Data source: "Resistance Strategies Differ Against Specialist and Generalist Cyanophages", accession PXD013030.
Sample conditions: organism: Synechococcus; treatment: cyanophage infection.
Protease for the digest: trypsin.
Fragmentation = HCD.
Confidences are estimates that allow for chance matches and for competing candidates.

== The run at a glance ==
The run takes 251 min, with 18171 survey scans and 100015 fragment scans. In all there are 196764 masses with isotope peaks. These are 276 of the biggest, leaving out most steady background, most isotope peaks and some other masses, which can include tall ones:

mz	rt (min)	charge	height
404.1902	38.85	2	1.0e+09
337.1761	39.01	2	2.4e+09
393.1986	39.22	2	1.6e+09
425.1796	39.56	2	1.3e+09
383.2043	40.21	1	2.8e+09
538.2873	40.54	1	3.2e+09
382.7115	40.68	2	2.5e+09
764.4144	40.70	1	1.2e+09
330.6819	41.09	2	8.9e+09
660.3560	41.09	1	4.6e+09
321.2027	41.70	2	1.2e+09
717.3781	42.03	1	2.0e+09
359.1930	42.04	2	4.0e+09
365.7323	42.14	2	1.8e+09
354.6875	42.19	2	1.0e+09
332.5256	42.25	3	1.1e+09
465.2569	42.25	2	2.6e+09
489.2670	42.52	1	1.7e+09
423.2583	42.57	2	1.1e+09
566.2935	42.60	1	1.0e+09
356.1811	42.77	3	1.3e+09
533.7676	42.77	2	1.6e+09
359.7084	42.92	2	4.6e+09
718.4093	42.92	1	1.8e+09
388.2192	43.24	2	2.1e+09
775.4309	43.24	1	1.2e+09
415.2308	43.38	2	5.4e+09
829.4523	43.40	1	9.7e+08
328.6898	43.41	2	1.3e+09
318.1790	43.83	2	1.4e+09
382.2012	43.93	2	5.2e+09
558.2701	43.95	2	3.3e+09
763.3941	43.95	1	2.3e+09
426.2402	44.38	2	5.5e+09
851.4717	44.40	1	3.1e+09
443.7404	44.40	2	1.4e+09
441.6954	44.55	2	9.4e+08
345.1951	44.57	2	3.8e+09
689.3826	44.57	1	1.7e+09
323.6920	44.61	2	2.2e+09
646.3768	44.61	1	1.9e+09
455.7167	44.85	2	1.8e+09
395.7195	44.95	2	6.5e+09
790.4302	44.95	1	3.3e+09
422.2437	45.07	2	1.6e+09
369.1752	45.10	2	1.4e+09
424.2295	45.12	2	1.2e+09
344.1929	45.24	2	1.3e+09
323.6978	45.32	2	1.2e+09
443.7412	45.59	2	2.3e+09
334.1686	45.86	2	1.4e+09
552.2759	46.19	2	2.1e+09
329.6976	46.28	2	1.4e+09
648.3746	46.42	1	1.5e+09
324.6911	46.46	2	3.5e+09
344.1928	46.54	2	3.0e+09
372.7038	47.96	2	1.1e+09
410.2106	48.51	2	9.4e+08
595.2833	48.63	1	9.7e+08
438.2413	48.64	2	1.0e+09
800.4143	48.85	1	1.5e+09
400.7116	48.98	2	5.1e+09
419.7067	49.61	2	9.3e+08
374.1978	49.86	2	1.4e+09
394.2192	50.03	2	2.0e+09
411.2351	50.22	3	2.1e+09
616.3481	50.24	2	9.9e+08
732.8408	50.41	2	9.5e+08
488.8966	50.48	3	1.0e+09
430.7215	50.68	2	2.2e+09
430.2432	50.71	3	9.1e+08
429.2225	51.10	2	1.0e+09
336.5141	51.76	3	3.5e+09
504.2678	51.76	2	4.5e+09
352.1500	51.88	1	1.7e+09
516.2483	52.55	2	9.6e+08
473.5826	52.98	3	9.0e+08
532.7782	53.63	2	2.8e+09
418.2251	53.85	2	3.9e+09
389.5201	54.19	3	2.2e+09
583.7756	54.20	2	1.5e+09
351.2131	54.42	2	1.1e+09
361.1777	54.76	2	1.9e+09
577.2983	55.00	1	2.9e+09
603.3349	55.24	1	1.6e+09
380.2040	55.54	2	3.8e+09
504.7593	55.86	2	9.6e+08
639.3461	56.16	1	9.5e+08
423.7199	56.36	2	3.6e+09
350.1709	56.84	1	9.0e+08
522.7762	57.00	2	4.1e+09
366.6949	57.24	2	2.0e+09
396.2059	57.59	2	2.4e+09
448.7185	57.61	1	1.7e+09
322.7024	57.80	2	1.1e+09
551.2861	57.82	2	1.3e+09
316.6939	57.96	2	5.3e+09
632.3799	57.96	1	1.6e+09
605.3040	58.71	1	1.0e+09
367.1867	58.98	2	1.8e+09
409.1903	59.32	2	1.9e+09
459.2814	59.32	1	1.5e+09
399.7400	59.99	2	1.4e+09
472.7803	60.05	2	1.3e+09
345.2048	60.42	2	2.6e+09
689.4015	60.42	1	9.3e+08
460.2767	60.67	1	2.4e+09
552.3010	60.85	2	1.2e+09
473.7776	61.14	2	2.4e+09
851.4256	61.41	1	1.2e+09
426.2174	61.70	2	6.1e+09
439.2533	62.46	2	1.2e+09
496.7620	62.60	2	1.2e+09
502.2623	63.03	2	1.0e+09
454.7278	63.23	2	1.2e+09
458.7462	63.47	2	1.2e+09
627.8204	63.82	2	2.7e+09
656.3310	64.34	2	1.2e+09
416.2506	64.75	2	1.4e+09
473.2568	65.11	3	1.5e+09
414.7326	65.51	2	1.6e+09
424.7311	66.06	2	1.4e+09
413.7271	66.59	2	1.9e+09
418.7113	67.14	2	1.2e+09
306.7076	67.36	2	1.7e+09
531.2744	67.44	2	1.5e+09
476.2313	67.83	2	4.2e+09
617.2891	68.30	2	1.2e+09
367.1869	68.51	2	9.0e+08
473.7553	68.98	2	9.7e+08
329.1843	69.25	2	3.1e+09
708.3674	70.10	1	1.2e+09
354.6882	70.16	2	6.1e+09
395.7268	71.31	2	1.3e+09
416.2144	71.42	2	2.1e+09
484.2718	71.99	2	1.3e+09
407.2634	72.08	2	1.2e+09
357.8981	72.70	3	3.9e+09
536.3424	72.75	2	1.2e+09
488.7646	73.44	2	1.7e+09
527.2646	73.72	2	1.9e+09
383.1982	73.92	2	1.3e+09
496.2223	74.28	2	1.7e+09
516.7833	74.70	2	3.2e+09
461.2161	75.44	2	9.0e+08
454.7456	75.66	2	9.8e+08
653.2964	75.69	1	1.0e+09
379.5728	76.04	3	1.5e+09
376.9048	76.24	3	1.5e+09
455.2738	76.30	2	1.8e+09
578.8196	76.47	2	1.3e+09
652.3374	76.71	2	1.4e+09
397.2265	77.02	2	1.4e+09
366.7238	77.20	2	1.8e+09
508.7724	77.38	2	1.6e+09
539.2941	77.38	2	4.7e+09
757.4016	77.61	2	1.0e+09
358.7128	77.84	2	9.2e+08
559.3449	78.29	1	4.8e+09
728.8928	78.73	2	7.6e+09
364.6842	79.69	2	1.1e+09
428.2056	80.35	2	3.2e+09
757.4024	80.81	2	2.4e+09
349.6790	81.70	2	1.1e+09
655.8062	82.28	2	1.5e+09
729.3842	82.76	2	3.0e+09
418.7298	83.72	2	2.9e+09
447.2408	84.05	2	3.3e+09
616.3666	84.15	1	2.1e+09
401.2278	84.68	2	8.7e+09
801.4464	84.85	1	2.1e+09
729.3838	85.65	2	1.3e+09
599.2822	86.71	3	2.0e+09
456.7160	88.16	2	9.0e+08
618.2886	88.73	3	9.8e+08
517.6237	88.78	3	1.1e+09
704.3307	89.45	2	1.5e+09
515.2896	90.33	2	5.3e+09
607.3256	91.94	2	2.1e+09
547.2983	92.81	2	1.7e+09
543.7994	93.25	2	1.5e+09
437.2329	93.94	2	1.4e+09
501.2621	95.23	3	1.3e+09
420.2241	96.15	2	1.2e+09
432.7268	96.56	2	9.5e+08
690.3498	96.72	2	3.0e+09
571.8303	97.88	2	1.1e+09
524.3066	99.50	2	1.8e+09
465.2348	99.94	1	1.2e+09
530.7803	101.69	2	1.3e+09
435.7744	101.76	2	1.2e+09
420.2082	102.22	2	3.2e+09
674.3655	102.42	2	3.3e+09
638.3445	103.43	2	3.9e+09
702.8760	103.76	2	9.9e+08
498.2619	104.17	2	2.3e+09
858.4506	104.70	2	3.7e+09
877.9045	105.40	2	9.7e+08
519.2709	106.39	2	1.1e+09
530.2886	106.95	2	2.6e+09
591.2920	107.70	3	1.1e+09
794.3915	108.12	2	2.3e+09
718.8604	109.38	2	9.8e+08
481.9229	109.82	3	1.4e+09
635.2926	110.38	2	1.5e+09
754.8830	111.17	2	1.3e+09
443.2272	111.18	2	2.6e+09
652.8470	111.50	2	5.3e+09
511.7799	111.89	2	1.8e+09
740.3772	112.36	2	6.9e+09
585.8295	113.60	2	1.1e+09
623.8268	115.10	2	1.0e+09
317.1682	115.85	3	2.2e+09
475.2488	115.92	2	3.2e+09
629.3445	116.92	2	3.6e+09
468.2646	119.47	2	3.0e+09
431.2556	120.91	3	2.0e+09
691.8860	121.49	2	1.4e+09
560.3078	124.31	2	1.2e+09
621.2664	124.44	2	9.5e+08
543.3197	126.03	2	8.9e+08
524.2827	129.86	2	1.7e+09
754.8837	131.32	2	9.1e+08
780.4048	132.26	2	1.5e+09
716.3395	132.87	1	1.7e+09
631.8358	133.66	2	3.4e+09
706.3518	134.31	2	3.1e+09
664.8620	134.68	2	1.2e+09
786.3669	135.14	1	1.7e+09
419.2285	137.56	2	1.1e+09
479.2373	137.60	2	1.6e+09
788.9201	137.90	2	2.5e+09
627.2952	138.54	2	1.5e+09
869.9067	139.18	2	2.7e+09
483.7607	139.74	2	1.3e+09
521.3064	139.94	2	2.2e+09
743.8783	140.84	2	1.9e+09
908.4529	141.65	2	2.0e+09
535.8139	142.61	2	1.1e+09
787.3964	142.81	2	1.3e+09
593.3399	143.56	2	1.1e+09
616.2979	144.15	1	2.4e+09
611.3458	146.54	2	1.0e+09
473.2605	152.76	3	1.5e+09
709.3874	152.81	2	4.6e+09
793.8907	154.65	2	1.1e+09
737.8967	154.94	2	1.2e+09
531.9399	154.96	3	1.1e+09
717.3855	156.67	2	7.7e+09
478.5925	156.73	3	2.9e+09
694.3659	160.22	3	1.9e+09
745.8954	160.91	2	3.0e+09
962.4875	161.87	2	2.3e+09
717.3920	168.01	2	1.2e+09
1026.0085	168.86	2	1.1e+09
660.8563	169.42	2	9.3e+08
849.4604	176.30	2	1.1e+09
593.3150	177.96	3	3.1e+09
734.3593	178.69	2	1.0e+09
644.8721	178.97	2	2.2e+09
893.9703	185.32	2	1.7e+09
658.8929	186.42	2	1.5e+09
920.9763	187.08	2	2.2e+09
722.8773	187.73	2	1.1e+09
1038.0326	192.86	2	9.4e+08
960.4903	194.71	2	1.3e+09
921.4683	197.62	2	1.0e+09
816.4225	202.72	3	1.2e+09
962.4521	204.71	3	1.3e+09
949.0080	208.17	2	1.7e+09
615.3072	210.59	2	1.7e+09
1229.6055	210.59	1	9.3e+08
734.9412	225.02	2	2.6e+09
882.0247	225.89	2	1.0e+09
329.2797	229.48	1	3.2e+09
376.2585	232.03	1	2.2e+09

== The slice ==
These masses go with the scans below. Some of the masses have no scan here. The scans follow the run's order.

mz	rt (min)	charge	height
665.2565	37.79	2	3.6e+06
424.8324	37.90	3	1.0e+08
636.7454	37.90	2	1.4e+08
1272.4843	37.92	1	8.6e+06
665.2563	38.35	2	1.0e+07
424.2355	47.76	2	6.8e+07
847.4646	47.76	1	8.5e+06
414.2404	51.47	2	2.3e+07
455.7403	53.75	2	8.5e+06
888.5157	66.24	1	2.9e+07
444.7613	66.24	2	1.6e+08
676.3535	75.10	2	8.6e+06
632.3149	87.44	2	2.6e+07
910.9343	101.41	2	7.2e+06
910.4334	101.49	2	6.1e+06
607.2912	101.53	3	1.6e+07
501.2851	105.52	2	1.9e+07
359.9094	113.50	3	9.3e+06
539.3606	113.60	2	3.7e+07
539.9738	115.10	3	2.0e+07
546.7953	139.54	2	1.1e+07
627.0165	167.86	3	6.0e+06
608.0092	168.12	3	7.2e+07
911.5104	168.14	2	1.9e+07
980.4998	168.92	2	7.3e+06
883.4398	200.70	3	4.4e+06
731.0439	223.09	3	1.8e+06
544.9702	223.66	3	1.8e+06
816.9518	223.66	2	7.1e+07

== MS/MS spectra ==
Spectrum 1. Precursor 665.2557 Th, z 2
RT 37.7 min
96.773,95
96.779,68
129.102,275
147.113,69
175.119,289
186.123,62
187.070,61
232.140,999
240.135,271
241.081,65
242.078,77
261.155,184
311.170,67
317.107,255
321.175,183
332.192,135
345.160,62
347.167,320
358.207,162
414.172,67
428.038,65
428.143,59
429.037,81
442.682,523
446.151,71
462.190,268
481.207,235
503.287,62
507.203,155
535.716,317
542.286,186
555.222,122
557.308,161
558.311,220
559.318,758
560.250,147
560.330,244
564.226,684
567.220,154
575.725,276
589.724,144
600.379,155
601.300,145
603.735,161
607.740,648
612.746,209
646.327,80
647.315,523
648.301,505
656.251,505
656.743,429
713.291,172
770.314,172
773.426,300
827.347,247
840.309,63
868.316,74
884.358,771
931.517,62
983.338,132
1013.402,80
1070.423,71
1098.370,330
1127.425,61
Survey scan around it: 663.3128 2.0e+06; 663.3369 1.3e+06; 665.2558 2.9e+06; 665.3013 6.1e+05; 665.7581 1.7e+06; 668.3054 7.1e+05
Identified fragments: 232.14 y_2, 884.36 y_9, 564.23 y_12^2+, 607.74 y_13^2+, 442.68 y_9^2+, 656.25 precursor-H2O^2+, 656.74 precursor-NH3^2+, 1098.37 b_12, 347.17 y_3, 535.72 y_11^2+, 175.12 y_1, 462.19 y_4, 317.11 b_4, 713.29 y_6, 770.31 y_7, 507.20 y_10^2+, 983.34 b_11, 555.22 y_12-H2O^2+, 1013.40 y_10, 242.08 b_3-H2O, 868.32 b_10, 1070.42 y_11, 446.15 b_5, 414.17 y_8^2+, 187.07 internal GE, 428.14 b_5-H2O
Ranking:
* DSGGEGGGGH(cam)DDGR | favoured

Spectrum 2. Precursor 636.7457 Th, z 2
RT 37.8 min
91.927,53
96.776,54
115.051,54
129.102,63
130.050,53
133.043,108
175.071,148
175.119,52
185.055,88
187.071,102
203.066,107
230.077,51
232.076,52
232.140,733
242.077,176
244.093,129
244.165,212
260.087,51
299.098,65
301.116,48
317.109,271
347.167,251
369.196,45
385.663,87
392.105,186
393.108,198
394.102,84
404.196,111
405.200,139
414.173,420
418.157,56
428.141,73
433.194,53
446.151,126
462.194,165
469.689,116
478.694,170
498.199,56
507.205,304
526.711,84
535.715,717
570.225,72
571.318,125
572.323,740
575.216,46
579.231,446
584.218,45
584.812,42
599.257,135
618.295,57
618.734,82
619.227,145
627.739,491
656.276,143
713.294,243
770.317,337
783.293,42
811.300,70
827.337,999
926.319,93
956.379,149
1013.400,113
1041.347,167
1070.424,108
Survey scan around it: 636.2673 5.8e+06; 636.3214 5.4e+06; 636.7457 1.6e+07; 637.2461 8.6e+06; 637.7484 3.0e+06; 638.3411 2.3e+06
Identified fragments: 827.34 y_9, 232.14 y_2, 535.72 y_12^2+, 627.74 precursor-H2O^2+, 579.23 y_13^2+, 414.17 y_9^2+, 770.32 y_8, 507.21 y_11^2+, 317.11 b_4, 347.17 y_3, 713.29 y_7, 242.08 b_3-H2O, 478.69 y_10^2+, 1041.35 b_12, 462.19 y_4, 956.38 y_10, 175.07 a_2, 656.28 y_6, 599.26 y_5, 244.09 internal GGE, 446.15 b_5, 469.69 y_10-H2O^2+, 1013.40 y_11, 1070.42 y_12, 203.07 b_2, 187.07 internal GE, 926.32 b_11, 185.06 b_2-H2O, 385.66 y_8^2+, 526.71 y_12-H2O^2+, 428.14 b_5-H2O, 570.23 y_13-H2O^2+, 811.30 b_10, 299.10 b_4-H2O, 418.16 a_5, 498.20 y_11-H2O^2+, 115.05 internal GG, 175.12 y_1, 260.09 b_3, 301.12 internal GGEG
Ranking:
* DSGGEGGGGHDDGR | secure

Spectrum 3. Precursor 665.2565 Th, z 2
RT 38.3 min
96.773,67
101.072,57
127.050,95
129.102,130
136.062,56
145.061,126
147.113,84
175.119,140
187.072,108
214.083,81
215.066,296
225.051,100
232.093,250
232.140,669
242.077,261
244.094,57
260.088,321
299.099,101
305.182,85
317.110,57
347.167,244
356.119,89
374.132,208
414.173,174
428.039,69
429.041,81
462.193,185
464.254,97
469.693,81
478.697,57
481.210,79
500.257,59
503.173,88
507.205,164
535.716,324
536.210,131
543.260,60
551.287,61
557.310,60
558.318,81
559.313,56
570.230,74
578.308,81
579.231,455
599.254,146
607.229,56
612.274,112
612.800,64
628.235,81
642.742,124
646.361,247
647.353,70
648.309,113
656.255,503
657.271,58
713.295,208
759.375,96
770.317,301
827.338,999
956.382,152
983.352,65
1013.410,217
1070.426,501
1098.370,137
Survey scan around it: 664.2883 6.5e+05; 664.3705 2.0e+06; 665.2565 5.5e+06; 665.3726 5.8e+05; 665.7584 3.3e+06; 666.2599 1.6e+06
Against scan 2, the neutral mass is about 57.02 Da heavier. Recurring here: that scan's y_9^2+, y_10, y_10^2+, y_11, y_11^2+, y_12, y_12^2+ and y_13^2+. Moved by the same mass: that scan's b_2 to 260.09, b_3 to 317.11, b_4 to 374.13, b_5 to 503.17, b_11 to 983.35.
Identified fragments: 827.34 y_9, 232.14 y_2, 656.26 precursor-H2O^2+, 1070.43 y_12, 579.23 y_13^2+, 535.72 y_12^2+, 260.09 b_2, 770.32 y_8, 242.08 b_2-H2O, 232.09 a_2, 347.17 y_3, 1013.41 y_11, 713.30 y_7, 374.13 b_4, 462.19 y_4, 414.17 y_9^2+, 507.21 y_11^2+, 956.38 y_10, 599.25 y_5, 175.12 y_1, 1098.37 b_12, 145.06 a_1, 187.07 internal GE, 299.10 b_3-H2O, 356.12 b_4-H2O, 503.17 b_5, 469.69 y_10-H2O^2+, 570.23 y_13-H2O^2+, 983.35 b_11, 478.70 y_10^2+, 244.09 internal GGE, 317.11 b_3
Ranking:
* (cam)-DSGGEGGGGHDDGR | favoured
* D(cam)SGGEGGGGHDDGR | outside chance

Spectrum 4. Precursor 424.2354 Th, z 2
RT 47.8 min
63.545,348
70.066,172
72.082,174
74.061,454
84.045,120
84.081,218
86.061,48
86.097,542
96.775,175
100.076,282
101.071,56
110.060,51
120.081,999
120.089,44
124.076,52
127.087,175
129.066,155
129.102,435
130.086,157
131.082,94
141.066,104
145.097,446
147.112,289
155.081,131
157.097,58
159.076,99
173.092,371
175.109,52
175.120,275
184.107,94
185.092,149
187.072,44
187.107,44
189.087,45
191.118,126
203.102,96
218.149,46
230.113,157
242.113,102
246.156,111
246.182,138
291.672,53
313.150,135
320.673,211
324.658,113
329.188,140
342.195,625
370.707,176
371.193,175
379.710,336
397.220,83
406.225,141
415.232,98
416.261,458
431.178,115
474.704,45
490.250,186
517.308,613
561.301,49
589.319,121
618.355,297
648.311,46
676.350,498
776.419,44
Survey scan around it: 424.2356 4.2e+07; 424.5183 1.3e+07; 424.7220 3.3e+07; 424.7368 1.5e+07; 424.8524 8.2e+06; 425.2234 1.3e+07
Identified fragments: 517.31 y_5, 86.10 imm L/I, 416.26 y_4, 74.06 imm T, 379.71 y_8-H2O^2+, 618.36 y_6, 175.12 y_1, 230.11 b_3, 129.07 b_2, 313.15 b_4-H2O, 246.16 y_2, 415.23 precursor-H2O^2+, 101.07 a_2, 776.42 y_8
Ranking:
* AGTTTGLAR | secure

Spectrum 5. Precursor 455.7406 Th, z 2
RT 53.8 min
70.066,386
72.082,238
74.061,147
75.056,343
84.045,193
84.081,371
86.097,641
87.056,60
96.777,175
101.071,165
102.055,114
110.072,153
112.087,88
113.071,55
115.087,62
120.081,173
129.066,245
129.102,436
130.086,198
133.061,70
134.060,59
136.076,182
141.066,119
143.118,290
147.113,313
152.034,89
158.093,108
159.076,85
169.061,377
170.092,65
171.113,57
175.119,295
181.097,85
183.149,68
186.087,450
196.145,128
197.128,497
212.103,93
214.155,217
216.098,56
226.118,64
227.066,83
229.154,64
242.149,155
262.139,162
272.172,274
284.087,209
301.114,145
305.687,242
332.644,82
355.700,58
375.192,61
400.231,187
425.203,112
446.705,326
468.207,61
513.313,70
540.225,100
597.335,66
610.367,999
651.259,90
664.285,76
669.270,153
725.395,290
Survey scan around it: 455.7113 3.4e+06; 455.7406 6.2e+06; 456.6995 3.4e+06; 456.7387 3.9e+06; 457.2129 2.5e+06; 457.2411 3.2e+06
Identified fragments: 610.37 y_5, 86.10 imm L/I, 186.09 b_2, 70.07 imm P, 169.06 b_2-NH3, 175.12 y_1, 725.40 y_6, 272.17 y_2, 305.69 y_5^2+, 284.09 b_3-NH3, 84.05 imm Q-NH3, 400.23 y_3, 101.07 imm Q, 301.11 b_3, 158.09 a_2, 112.09 imm R-NH3, 513.31 y_4
Ranking:
* GQDPIQPR | secure

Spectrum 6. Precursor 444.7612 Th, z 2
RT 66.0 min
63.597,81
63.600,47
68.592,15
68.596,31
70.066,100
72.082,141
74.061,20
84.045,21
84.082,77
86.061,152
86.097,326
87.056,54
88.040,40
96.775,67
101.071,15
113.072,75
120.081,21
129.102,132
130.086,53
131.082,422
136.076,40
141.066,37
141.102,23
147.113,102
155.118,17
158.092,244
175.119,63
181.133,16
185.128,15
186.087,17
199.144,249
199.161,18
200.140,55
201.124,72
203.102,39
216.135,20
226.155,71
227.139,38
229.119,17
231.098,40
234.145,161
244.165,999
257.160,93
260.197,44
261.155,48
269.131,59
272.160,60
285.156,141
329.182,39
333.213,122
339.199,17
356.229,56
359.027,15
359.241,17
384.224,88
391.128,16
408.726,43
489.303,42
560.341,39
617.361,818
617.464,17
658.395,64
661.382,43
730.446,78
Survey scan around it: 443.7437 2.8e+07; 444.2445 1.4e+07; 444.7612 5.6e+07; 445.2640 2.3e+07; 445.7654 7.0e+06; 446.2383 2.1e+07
Identified fragments: 244.17 a_2, 617.36 y_7, 131.08 a_1, 86.10 imm L/I, 199.14 internal VV, 234.15 y_2, 72.08 imm V, 285.16 internal GAGV, 129.10 y_1-H2O, 333.21 y_3, 147.11 y_1, 730.45 y_8, 84.08 imm K-NH3, 272.16 b_2, 130.09 y_1-NH3, 489.30 y_5, 560.34 y_6, 329.18 b_3, 74.06 imm T, 216.14 y_2-H2O, 186.09 internal GAG
Ranking:
* (cam)-TIGAGVVSK | probable

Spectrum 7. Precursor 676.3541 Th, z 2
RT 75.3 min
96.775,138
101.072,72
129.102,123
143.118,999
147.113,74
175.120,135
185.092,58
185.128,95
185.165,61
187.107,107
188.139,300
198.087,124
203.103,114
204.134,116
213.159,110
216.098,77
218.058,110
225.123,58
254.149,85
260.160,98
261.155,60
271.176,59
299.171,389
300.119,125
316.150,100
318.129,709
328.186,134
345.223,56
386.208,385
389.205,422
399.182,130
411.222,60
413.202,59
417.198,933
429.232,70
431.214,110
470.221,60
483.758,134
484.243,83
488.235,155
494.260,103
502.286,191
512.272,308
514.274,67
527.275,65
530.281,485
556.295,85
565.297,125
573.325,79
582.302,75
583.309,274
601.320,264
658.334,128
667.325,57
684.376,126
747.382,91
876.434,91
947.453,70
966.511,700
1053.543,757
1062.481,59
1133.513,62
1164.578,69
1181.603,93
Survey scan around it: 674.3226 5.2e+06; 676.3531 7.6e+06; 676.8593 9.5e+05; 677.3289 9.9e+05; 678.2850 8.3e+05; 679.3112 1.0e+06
Identified fragments: 143.12 a_1, 1053.54 y_10, 966.51 b_9, 299.17 b_2, 386.21 b_3, 175.12 y_1, 483.76 y_9^2+, 684.38 y_6, 1181.60 y_11, 582.30 y_11-H2O^2+, 101.07 imm Q, 1164.58 y_11-NH3, 514.27 y_4, 527.28 y_10^2+, 271.18 a_2
Ranking:
* (cam)-IQSPGQGLQPNR | probable

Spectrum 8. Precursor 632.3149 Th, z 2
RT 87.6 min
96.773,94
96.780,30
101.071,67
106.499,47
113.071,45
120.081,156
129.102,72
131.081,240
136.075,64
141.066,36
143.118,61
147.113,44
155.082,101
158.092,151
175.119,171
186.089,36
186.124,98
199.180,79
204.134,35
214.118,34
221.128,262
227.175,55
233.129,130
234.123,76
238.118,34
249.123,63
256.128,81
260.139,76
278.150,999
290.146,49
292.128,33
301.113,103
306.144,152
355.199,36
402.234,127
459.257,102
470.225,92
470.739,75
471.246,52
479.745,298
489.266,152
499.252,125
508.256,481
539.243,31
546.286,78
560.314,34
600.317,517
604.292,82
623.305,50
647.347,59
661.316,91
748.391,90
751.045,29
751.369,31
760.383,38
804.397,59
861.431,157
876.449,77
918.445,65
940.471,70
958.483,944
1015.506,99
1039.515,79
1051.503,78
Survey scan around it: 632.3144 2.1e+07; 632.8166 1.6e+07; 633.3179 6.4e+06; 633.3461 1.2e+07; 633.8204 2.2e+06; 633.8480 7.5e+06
Identified fragments: 278.15 a_2, 958.48 y_10, 479.75 y_10^2+, 131.08 a_1, 861.43 y_9, 120.08 imm F, 306.14 b_2, 489.27 y_5, 402.23 y_4, 155.08 internal PG, 470.23 internal PGTVD, 604.29 y_6, 256.13 internal PGT, 470.74 y_10-H2O^2+, 129.10 y_1-H2O, 940.47 y_10-H2O, 623.31 precursor-H2O^2+, 147.11 y_1, 355.20 internal PGTV, 238.12 internal PGT-H2O
Ranking:
* (cam)-TFPGTVDSPGTK | favoured

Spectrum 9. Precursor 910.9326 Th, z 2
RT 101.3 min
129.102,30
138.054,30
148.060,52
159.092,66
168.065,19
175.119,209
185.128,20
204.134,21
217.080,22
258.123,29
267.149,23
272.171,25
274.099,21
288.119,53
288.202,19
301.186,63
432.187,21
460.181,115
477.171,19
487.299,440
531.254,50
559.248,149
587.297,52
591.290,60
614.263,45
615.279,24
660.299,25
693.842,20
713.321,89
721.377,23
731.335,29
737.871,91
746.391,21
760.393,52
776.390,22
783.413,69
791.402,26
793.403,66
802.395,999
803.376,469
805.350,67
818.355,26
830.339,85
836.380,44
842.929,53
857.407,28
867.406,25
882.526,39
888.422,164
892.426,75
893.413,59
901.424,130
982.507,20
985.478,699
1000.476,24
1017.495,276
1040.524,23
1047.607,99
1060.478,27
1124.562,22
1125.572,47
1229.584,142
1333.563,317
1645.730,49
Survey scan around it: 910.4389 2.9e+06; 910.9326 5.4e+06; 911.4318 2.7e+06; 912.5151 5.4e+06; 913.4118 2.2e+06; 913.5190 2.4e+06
Identified fragments: 802.40 y_14^2+, 803.38 b_7, 487.30 y_4, 1333.56 b_12, 1017.50 y_9, 175.12 y_1, 1229.58 y_11, 901.42 precursor-H2O^2+, 591.29 b_5, 288.12 b_3, 760.39 y_7, 1645.73 b_15, 1060.48 b_9, 1000.48 y_9-NH3, 217.08 b_2, 185.13 internal AL, 288.20 y_2
Ranking:
* TDAFRPDQESADQALR selected as M+1 | secure

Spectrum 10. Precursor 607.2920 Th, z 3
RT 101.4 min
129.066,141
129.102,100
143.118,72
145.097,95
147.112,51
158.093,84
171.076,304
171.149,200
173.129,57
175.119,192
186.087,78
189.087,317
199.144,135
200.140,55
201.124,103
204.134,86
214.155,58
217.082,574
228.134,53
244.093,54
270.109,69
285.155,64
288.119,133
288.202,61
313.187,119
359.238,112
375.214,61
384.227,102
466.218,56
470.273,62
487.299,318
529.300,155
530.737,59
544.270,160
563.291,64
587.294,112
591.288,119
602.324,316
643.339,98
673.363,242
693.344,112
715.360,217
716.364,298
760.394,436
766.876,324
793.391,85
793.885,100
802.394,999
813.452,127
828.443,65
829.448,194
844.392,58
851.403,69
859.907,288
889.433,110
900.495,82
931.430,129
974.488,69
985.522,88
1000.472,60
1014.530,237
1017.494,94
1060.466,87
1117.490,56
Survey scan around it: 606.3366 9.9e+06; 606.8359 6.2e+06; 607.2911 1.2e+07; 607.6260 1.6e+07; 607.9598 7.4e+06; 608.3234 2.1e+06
Identified fragments: 802.39 y_14^2+, 217.08 b_2, 760.39 y_7, 766.88 y_13^2+, 487.30 y_4, 189.09 a_2, 602.32 y_5, 859.91 y_15^2+, 673.36 y_6, 175.12 y_1, 288.12 b_3, 931.43 b_8, 591.29 b_5, 313.19 internal QAL, 359.24 y_3, 693.34 y_12^2+, 889.43 y_8, 793.89 y_14-NH3^2+, 1017.49 y_9, 1060.47 b_9, 793.39 y_14-H2O^2+, 158.09 y_1-NH3, 270.11 b_3-H2O, 563.29 a_5, 470.27 y_4-NH3, 288.20 y_2, 375.21 internal AFR, 1000.47 y_9-NH3, 530.74 b_9^2+, 466.22 b_8^2+, 244.09 internal DQ
Ranking:
* TDAFRPDQESADQALR | secure

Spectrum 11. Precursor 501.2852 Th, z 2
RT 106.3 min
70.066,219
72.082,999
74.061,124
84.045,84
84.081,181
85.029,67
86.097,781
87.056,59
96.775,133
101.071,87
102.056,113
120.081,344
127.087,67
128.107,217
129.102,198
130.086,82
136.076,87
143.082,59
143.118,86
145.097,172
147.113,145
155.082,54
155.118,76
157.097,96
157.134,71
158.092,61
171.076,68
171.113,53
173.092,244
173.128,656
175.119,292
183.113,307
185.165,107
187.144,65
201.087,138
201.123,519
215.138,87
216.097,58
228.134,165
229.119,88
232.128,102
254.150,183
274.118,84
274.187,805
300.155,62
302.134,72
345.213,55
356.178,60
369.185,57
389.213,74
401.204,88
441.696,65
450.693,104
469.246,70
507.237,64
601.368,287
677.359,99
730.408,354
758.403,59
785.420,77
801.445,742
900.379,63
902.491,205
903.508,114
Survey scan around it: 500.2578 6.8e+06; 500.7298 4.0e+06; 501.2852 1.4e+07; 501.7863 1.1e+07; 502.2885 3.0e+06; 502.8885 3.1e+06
Identified fragments: 72.08 imm V, 86.10 imm L/I, 801.45 y_7, 173.13 a_2, 201.12 b_2, 730.41 y_6, 183.11 b_2-H2O, 601.37 y_5, 173.09 internal AQ(deam)-CO, 129.10 y_1-H2O, 254.15 b_3-H2O, 84.08 imm K-NH3, 147.11 y_1, 201.09 internal AQ(deam), 401.20 b_4, 101.07 imm Q, 84.05 imm Q-NH3, 130.09 y_1-NH3, 87.06 imm N
Ranking:
* SIAQ(deam)QLVNK | probable

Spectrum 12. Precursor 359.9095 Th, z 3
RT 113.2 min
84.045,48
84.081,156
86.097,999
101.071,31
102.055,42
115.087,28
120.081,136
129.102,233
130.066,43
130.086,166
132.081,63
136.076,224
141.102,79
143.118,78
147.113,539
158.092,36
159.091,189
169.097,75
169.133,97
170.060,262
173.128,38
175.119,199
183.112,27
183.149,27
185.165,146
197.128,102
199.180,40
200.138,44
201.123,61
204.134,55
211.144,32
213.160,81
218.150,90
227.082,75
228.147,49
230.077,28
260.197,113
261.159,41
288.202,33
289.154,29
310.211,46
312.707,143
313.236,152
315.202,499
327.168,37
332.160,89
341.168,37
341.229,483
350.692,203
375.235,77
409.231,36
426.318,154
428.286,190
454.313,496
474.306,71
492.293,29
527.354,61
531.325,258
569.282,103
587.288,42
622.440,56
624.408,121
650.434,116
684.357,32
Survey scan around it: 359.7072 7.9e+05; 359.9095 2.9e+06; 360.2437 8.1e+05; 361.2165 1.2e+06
Identified fragments: 86.10 imm L/I, 147.11 y_1, 315.20 y_3, 454.31 b_4, 341.23 b_3, 129.10 y_1-H2O, 428.29 y_4, 130.09 y_1-NH3, 84.08 imm K-NH3, 426.32 a_4, 313.24 a_3, 185.17 internal VL-CO, 312.71 y_6^2+, 624.41 y_6, 650.43 b_6, 197.13 internal PV, 169.13 internal PV-CO, 218.15 y_2, 213.16 internal VL, 141.10 internal PA-CO, 169.10 internal PA, 201.12 y_2-NH3, 527.35 y_5, 622.44 a_6, 228.15 b_2, 310.21 internal LPV, 200.14 y_2-H2O, 211.14 internal LP, 183.15 internal LP-CO
Ranking:
* RAILPVLPAK | secure

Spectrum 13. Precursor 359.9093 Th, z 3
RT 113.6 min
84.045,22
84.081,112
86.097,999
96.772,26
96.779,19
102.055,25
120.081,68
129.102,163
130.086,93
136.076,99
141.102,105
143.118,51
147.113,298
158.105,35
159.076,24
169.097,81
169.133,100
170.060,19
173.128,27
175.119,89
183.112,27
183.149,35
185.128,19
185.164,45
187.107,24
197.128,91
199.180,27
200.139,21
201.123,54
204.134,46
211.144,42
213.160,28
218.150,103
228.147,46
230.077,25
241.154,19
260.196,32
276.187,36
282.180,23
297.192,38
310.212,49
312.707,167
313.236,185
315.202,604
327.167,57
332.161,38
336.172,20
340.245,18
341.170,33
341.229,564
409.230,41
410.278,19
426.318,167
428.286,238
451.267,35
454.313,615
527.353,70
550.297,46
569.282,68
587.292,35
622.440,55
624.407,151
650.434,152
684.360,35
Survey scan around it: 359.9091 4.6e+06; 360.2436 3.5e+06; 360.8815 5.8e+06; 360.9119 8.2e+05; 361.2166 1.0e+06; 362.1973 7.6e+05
Same precursor as scan 12 and at about the same time. The peaks in common include that scan's b_6, y_1, y_2, y_3, y_4, y_5, y_6 and y_6^2+.
Identified fragments: 86.10 imm L/I, 454.31 b_4, 315.20 y_3, 341.23 b_3, 147.11 y_1, 428.29 y_4, 313.24 a_3, 312.71 y_6^2+, 426.32 a_4, 129.10 y_1-H2O, 650.43 b_6, 624.41 y_6, 84.08 imm K-NH3, 141.10 internal PA-CO, 218.15 y_2, 169.13 internal PV-CO, 130.09 y_1-NH3, 197.13 internal PV, 169.10 internal PA, 527.35 y_5, 622.44 a_6, 201.12 y_2-NH3, 310.21 internal LPV, 228.15 b_2, 185.16 internal VL-CO, 211.14 internal LP, 297.19 y_3-H2O, 276.19 b_5^2+, 183.15 internal LP-CO, 158.11 y_3^2+, 213.16 internal VL, 282.18 internal LPA, 200.14 y_2-H2O, 185.13 internal AI, 410.28 y_4-H2O
Ranking:
* RAILPVLPAK | secure

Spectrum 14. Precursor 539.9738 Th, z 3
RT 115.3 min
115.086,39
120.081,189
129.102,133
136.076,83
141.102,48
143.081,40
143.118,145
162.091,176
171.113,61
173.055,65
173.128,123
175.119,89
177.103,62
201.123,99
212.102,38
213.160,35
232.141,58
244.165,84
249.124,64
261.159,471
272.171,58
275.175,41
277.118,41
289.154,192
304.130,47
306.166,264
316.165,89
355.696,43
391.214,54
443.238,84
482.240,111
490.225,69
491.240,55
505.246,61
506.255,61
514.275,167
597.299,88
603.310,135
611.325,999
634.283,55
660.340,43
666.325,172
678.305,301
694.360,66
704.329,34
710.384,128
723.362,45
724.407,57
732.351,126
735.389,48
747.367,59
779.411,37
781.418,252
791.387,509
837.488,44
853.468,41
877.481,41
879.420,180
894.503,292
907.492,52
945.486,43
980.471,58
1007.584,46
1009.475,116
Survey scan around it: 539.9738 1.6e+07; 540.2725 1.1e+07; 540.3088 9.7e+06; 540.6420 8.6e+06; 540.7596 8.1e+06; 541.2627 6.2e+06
Identified fragments: 611.33 y_6, 894.50 b_8, 306.17 y_6^2+, 781.42 b_7, 120.08 b_2-H2O^2+, 514.28 y_5, 710.38 b_6, 175.12 y_1, 597.30 b_5, 443.24 y_4, 249.12 y_5-NH3^2+, 272.17 y_2, 724.41 y_7, 391.21 b_7^2+, 1007.58 b_9, 837.49 y_8, 355.70 b_6^2+, 877.48 b_8-NH3
Ranking:
* KQEPNLALLPAGNPR | secure

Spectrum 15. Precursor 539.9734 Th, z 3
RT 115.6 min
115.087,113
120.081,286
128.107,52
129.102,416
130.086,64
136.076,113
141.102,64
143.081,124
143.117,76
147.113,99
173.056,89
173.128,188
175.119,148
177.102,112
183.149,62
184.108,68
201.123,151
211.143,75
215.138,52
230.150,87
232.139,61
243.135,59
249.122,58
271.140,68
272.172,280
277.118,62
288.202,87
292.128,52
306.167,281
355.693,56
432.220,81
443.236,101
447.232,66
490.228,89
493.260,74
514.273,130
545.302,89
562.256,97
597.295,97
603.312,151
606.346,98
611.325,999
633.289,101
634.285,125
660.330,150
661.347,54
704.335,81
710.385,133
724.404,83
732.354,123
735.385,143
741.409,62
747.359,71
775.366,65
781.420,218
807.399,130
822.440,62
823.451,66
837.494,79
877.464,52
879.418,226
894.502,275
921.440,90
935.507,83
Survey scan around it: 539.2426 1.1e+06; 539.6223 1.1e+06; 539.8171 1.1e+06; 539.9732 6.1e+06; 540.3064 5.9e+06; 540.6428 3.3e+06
The same precursor as scan 14 and at about the same time. Shared peaks include that scan's y_1, y_2, y_4, y_5, y_6, y_6^2+, y_7 and y_8.
Identified fragments: 611.33 y_6, 120.08 b_2-H2O^2+, 306.17 y_6^2+, 272.17 y_2, 894.50 b_8, 781.42 b_7, 175.12 y_1, 710.39 b_6, 514.27 y_5, 443.24 y_4, 597.30 b_5, 724.40 y_7, 837.49 y_8, 211.14 internal LP, 183.15 internal LP-CO, 355.69 b_6^2+
Ranking:
* KQEPNLALLPAGNPR | secure

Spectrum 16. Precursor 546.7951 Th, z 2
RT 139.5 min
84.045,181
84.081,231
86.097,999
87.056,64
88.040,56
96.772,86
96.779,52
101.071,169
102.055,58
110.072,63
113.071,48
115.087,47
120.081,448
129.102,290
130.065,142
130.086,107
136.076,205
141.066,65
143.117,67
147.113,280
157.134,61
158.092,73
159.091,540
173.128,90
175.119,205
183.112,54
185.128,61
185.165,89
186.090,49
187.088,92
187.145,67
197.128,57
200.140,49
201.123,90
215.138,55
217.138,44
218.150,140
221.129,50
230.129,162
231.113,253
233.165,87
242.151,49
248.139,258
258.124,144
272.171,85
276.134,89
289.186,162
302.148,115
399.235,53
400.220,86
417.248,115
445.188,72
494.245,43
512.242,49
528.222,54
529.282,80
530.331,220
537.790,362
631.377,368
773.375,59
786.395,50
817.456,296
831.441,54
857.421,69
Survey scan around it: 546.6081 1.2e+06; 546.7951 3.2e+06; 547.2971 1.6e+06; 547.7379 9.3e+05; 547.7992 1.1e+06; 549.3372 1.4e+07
Identified fragments: 86.10 imm L/I, 159.09 imm W, 120.08 imm F, 631.38 y_6, 537.79 precursor-H2O^2+, 817.46 y_7, 129.10 y_1-H2O, 147.11 y_1, 248.14 a_2, 84.08 imm K-NH3, 530.33 y_5, 84.05 imm Q-NH3, 101.07 a_1, 289.19 y_3, 258.12 b_2-H2O, 218.15 y_2, 417.25 y_4, 130.09 y_1-NH3, 201.12 y_2-NH3, 276.13 b_2, 400.22 y_4-NH3, 445.19 b_3-NH3, 187.15 internal TL-CO, 197.13 internal TL-H2O, 215.14 internal TL, 399.24 y_4-H2O, 786.40 b_6-H2O, 242.15 internal LQ, 200.14 y_2-H2O
Ranking:
* QFWTLQAAK | secure

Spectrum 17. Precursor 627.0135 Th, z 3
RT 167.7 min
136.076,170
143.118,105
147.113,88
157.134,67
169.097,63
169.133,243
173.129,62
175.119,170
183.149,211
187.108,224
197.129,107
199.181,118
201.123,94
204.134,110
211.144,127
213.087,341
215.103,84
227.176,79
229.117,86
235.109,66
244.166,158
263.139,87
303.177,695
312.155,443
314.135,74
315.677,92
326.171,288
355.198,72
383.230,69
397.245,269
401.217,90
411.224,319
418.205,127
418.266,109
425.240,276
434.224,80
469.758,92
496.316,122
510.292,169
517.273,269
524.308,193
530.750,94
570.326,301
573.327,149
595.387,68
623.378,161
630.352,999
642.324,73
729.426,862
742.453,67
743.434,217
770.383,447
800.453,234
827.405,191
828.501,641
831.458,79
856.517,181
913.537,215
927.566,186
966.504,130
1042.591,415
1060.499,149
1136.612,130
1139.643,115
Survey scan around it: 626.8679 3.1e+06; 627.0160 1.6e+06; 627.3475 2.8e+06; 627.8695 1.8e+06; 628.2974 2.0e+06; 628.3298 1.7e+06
Identified fragments: 630.35 y_5, 770.38 b_6, 326.17 internal LPD, 800.45 y_7, 187.11 y_1-NH3, 743.43 y_6, 913.54 y_8, 136.08 imm Y, 966.50 b_8, 1136.61 b_10, 199.18 a_2, 204.13 y_1, 418.27 y_3, 201.12 y_3-NH3^2+, 315.68 y_5^2+, 434.22 b_7^2+, 227.18 b_2, 314.14 internal PDT, 642.32 b_5
Ranking:
* ILDHYQPVLGLPDTLK(cam) | favoured

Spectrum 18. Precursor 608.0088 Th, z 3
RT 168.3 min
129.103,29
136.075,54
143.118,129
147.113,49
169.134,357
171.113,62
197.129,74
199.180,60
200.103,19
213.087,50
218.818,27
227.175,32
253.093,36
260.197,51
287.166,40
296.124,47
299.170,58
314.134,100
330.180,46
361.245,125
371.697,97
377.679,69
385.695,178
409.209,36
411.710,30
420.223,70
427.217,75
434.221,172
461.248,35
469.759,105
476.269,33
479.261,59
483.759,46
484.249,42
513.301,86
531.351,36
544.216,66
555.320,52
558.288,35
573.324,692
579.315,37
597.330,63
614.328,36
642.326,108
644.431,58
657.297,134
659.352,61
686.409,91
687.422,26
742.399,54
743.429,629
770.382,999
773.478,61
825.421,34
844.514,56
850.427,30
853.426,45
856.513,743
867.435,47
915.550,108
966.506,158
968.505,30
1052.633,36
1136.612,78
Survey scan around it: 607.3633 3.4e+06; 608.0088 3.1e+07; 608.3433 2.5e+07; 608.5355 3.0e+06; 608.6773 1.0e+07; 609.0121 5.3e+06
Identified fragments: 770.38 b_6, 856.51 y_8, 573.32 y_5, 743.43 y_7, 169.13 internal PV-CO, 385.70 b_6^2+, 434.22 b_7^2+, 966.51 b_8, 143.12 internal LG-CO, 361.25 y_3, 642.33 b_5, 314.13 internal PDT, 686.41 y_6, 1136.61 b_10, 427.22 internal LPDT, 197.13 internal PV, 544.22 internal DHYQ, 171.11 internal LG, 199.18 a_2, 479.26 b_4, 136.08 imm Y, 260.20 y_2, 213.09 internal PD, 147.11 y_1, 867.44 b_7, 296.12 internal PDT-H2O, 483.76 b_8^2+, 287.17 y_5^2+, 614.33 a_5, 253.09 internal DH, 1052.63 y_10, 461.25 b_4-H2O, 476.27 y_4, 227.18 b_2, 129.10 y_1-H2O
Ranking:
* ILDHYQPVLGLPDTLK | secure

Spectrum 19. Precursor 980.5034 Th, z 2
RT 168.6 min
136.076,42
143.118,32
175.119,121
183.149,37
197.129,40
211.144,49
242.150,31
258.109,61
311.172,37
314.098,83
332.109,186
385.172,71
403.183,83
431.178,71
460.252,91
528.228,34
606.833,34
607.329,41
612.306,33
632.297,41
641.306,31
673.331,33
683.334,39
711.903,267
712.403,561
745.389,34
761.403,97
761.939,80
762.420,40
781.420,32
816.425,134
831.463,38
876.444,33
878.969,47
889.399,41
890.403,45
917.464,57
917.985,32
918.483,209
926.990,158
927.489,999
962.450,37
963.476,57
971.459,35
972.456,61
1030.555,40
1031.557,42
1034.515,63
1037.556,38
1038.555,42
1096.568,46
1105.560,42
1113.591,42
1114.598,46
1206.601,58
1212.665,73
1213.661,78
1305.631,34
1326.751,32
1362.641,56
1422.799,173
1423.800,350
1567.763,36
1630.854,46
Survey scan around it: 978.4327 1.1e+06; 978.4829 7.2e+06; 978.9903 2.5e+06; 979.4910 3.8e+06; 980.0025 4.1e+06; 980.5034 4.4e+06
Identified fragments: 175.12 y_1, 1034.52 y_10, 258.11 b_3, 1206.60 y_12, 963.48 y_9, 1630.85 y_16, 1105.56 y_11, 876.44 y_8
Ranking:
* ADAAPLTLTAASGSLSLEDR selected as M+1 | probable

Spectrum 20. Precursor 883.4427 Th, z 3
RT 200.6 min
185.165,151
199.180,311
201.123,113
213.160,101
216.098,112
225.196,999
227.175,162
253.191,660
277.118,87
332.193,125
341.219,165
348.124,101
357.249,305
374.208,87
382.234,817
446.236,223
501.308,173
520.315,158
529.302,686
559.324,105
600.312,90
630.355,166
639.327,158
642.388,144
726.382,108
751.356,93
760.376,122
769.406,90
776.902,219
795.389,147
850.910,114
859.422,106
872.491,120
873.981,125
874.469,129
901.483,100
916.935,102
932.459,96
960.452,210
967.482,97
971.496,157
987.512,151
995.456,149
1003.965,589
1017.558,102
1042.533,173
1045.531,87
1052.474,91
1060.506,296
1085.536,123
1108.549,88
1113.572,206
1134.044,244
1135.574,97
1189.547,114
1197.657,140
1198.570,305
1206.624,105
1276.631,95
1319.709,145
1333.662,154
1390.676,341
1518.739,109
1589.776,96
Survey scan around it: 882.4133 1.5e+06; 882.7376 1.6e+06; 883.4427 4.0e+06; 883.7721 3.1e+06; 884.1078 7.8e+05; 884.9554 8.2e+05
Identified fragments: 225.20 a_2, 382.23 b_3, 529.30 b_4, 253.19 b_2, 1003.97 y_19^2+, 1390.68 y_13, 357.25 y_3, 1198.57 y_22^2+, 1060.51 y_20^2+, 1134.04 y_21^2+, 960.45 y_18^2+, 1113.57 y_10, 1042.53 y_9, 501.31 a_4, 520.32 y_4, 971.50 y_8, 1333.66 y_12, 995.46 y_19-NH3^2+, 795.39 y_15^2+, 642.39 b_5, 850.91 y_16-NH3^2+, 1189.55 y_22-H2O^2+, 201.12 internal LS, 1518.74 y_14, 859.42 y_16^2+, 916.94 y_17^2+, 1589.78 y_15, 1276.63 y_11, 751.36 y_14-NH3^2+, 277.12 internal EF, 374.21 internal YPL
Ranking:
* (+26)-LLEFLSSDQAQGGYAAANHEYPLK | probable

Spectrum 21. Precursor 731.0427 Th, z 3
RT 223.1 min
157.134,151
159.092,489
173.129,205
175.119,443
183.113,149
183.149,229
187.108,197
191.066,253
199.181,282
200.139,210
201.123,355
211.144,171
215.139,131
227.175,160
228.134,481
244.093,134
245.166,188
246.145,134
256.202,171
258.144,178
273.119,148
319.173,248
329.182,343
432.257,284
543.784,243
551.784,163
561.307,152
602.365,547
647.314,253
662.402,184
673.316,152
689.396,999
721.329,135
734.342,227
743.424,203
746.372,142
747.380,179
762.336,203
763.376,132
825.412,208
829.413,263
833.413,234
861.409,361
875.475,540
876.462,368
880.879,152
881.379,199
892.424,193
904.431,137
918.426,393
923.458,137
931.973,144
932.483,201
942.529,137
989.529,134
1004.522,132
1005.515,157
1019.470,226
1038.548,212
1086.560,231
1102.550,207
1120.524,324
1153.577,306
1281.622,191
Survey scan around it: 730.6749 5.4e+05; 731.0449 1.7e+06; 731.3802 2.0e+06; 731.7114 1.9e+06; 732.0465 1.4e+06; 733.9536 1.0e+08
Identified fragments: 689.40 y_7, 602.37 y_6, 875.48 y_8, 159.09 imm W, 228.13 b_3, 175.12 y_1, 329.18 b_4, 1153.58 b_12, 432.26 y_4, 319.17 y_3, 200.14 a_3, 1281.62 y_11, 258.14 internal SGL, 273.12 internal GNT, 931.97 y_17^2+, 923.46 y_17-NH3^2+
Ranking:
* GAVTPIGNTVQDYWSGLISGR | secure

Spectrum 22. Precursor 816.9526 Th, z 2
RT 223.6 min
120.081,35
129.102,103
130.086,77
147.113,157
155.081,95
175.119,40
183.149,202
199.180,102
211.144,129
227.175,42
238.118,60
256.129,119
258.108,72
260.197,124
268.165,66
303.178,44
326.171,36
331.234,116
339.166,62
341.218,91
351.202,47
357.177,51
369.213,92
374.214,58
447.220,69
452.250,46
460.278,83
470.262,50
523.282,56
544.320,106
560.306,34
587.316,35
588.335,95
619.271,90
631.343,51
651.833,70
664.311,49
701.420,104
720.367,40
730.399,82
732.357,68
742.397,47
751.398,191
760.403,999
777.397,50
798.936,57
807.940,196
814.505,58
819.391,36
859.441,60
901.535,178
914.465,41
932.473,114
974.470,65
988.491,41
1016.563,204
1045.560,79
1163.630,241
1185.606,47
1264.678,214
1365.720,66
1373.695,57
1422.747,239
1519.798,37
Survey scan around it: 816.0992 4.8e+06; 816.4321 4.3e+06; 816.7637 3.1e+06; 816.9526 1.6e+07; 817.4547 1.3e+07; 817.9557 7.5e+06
Identified fragments: 760.40 y_14^2+, 1163.63 y_10, 1422.75 y_13, 1264.68 y_11, 1016.56 y_9, 183.15 a_2, 807.94 precursor-H2O^2+, 751.40 y_14-H2O^2+, 901.54 y_8, 147.11 y_1, 211.14 b_2, 260.20 y_2, 256.13 internal PGT, 331.23 y_3, 932.47 b_9, 701.42 y_6, 129.10 y_1-H2O, 199.18 internal LL-CO, 155.08 internal PG, 588.34 y_5, 369.21 b_4, 341.22 a_4, 619.27 internal PGTTFD, 460.28 y_4, 1045.56 b_10, 130.09 y_1-NH3, 258.11 internal QE, 732.36 b_7, 1365.72 y_12, 268.17 b_3, 238.12 internal PGT-H2O, 814.51 y_7, 1373.70 b_13, 357.18 internal PGTT, 470.26 b_5, 351.20 b_4-H2O, 452.25 b_5-H2O, 227.18 internal LL, 914.47 b_9-H2O, 1519.80 y_14, 819.39 b_8, 120.08 imm F
Ranking:
* LPGTTFDSLLQEALK | probable

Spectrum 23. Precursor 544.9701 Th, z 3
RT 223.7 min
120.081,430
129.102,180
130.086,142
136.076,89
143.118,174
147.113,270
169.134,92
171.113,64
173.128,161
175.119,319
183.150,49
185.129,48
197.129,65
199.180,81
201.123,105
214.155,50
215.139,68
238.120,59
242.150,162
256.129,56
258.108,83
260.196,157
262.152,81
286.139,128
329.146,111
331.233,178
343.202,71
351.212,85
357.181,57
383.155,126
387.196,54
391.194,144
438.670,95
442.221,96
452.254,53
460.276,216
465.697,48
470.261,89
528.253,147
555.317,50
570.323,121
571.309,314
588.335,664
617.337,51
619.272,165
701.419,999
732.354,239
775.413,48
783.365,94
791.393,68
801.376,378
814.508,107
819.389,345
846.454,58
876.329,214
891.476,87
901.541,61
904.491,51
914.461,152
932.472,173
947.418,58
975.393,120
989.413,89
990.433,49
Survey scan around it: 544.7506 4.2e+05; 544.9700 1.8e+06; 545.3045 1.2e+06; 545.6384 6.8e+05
The same neutral mass as scan 22, at another charge and at about the same time. Shared peaks include that scan's y_1, y_2, y_3, y_4, y_5, y_6, y_7 and y_8.
Identified fragments: 701.42 y_6, 588.34 y_5, 120.08 imm F, 801.38 b_8-H2O, 819.39 b_8, 571.31 y_5-NH3, 147.11 y_1, 732.35 b_7, 460.28 y_4, 129.10 y_1-H2O, 331.23 y_3, 932.47 b_9, 619.27 internal PGTTFD, 242.15 internal LQ, 173.13 internal SL-CO, 260.20 y_2, 914.46 b_9-H2O, 130.09 y_1-NH3, 570.32 y_5-H2O, 329.15 internal QEA, 814.51 y_7, 201.12 internal SL, 470.26 b_5, 351.21 y_6^2+, 258.11 internal QE, 791.39 a_8, 901.54 y_8, 238.12 internal PGT-H2O, 256.13 internal PGT, 452.25 b_5-H2O, 214.16 internal LQ-CO, 183.15 a_2, 185.13 internal AL
Ranking:
* LPGTTFDSLLQEALK | probable

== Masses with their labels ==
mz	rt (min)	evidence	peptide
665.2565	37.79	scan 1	DSGGEGGGGH(cam)DDGR (uncertain)
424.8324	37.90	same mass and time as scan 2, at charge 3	DSGGEGGGGHDDGR
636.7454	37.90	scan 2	DSGGEGGGGHDDGR
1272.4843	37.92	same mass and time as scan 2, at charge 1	DSGGEGGGGHDDGR
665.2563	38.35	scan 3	(cam)-DSGGEGGGGHDDGR (site uncertain)
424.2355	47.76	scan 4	AGTTTGLAR
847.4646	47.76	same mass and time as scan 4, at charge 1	AGTTTGLAR
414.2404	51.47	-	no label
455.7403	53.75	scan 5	GQDPIQPR
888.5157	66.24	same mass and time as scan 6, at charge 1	(cam)-TIGAGVVSK
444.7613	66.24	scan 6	(cam)-TIGAGVVSK
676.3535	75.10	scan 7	(cam)-IQSPGQGLQPNR
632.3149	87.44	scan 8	(cam)-TFPGTVDSPGTK (uncertain)
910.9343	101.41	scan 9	TDAFRPDQESADQALR selected as M+1
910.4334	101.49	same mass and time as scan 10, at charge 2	TDAFRPDQESADQALR
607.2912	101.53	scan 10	TDAFRPDQESADQALR
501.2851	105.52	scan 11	SIAQ(deam)QLVNK
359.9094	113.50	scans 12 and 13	RAILPVLPAK
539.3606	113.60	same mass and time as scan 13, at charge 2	RAILPVLPAK
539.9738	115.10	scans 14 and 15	KQEPNLALLPAGNPR
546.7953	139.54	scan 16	QFWTLQAAK
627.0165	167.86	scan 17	ILDHYQPVLGLPDTLK(cam) (uncertain)
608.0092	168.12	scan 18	ILDHYQPVLGLPDTLK
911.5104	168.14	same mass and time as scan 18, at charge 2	ILDHYQPVLGLPDTLK
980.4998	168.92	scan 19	ADAAPLTLTAASGSLSLEDR selected as M+1
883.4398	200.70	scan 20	(+26)-LLEFLSSDQAQGGYAAANHEYPLK
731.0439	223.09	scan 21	GAVTPIGNTVQDYWSGLISGR
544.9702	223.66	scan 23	LPGTTFDSLLQEALK
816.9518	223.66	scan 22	LPGTTFDSLLQEALK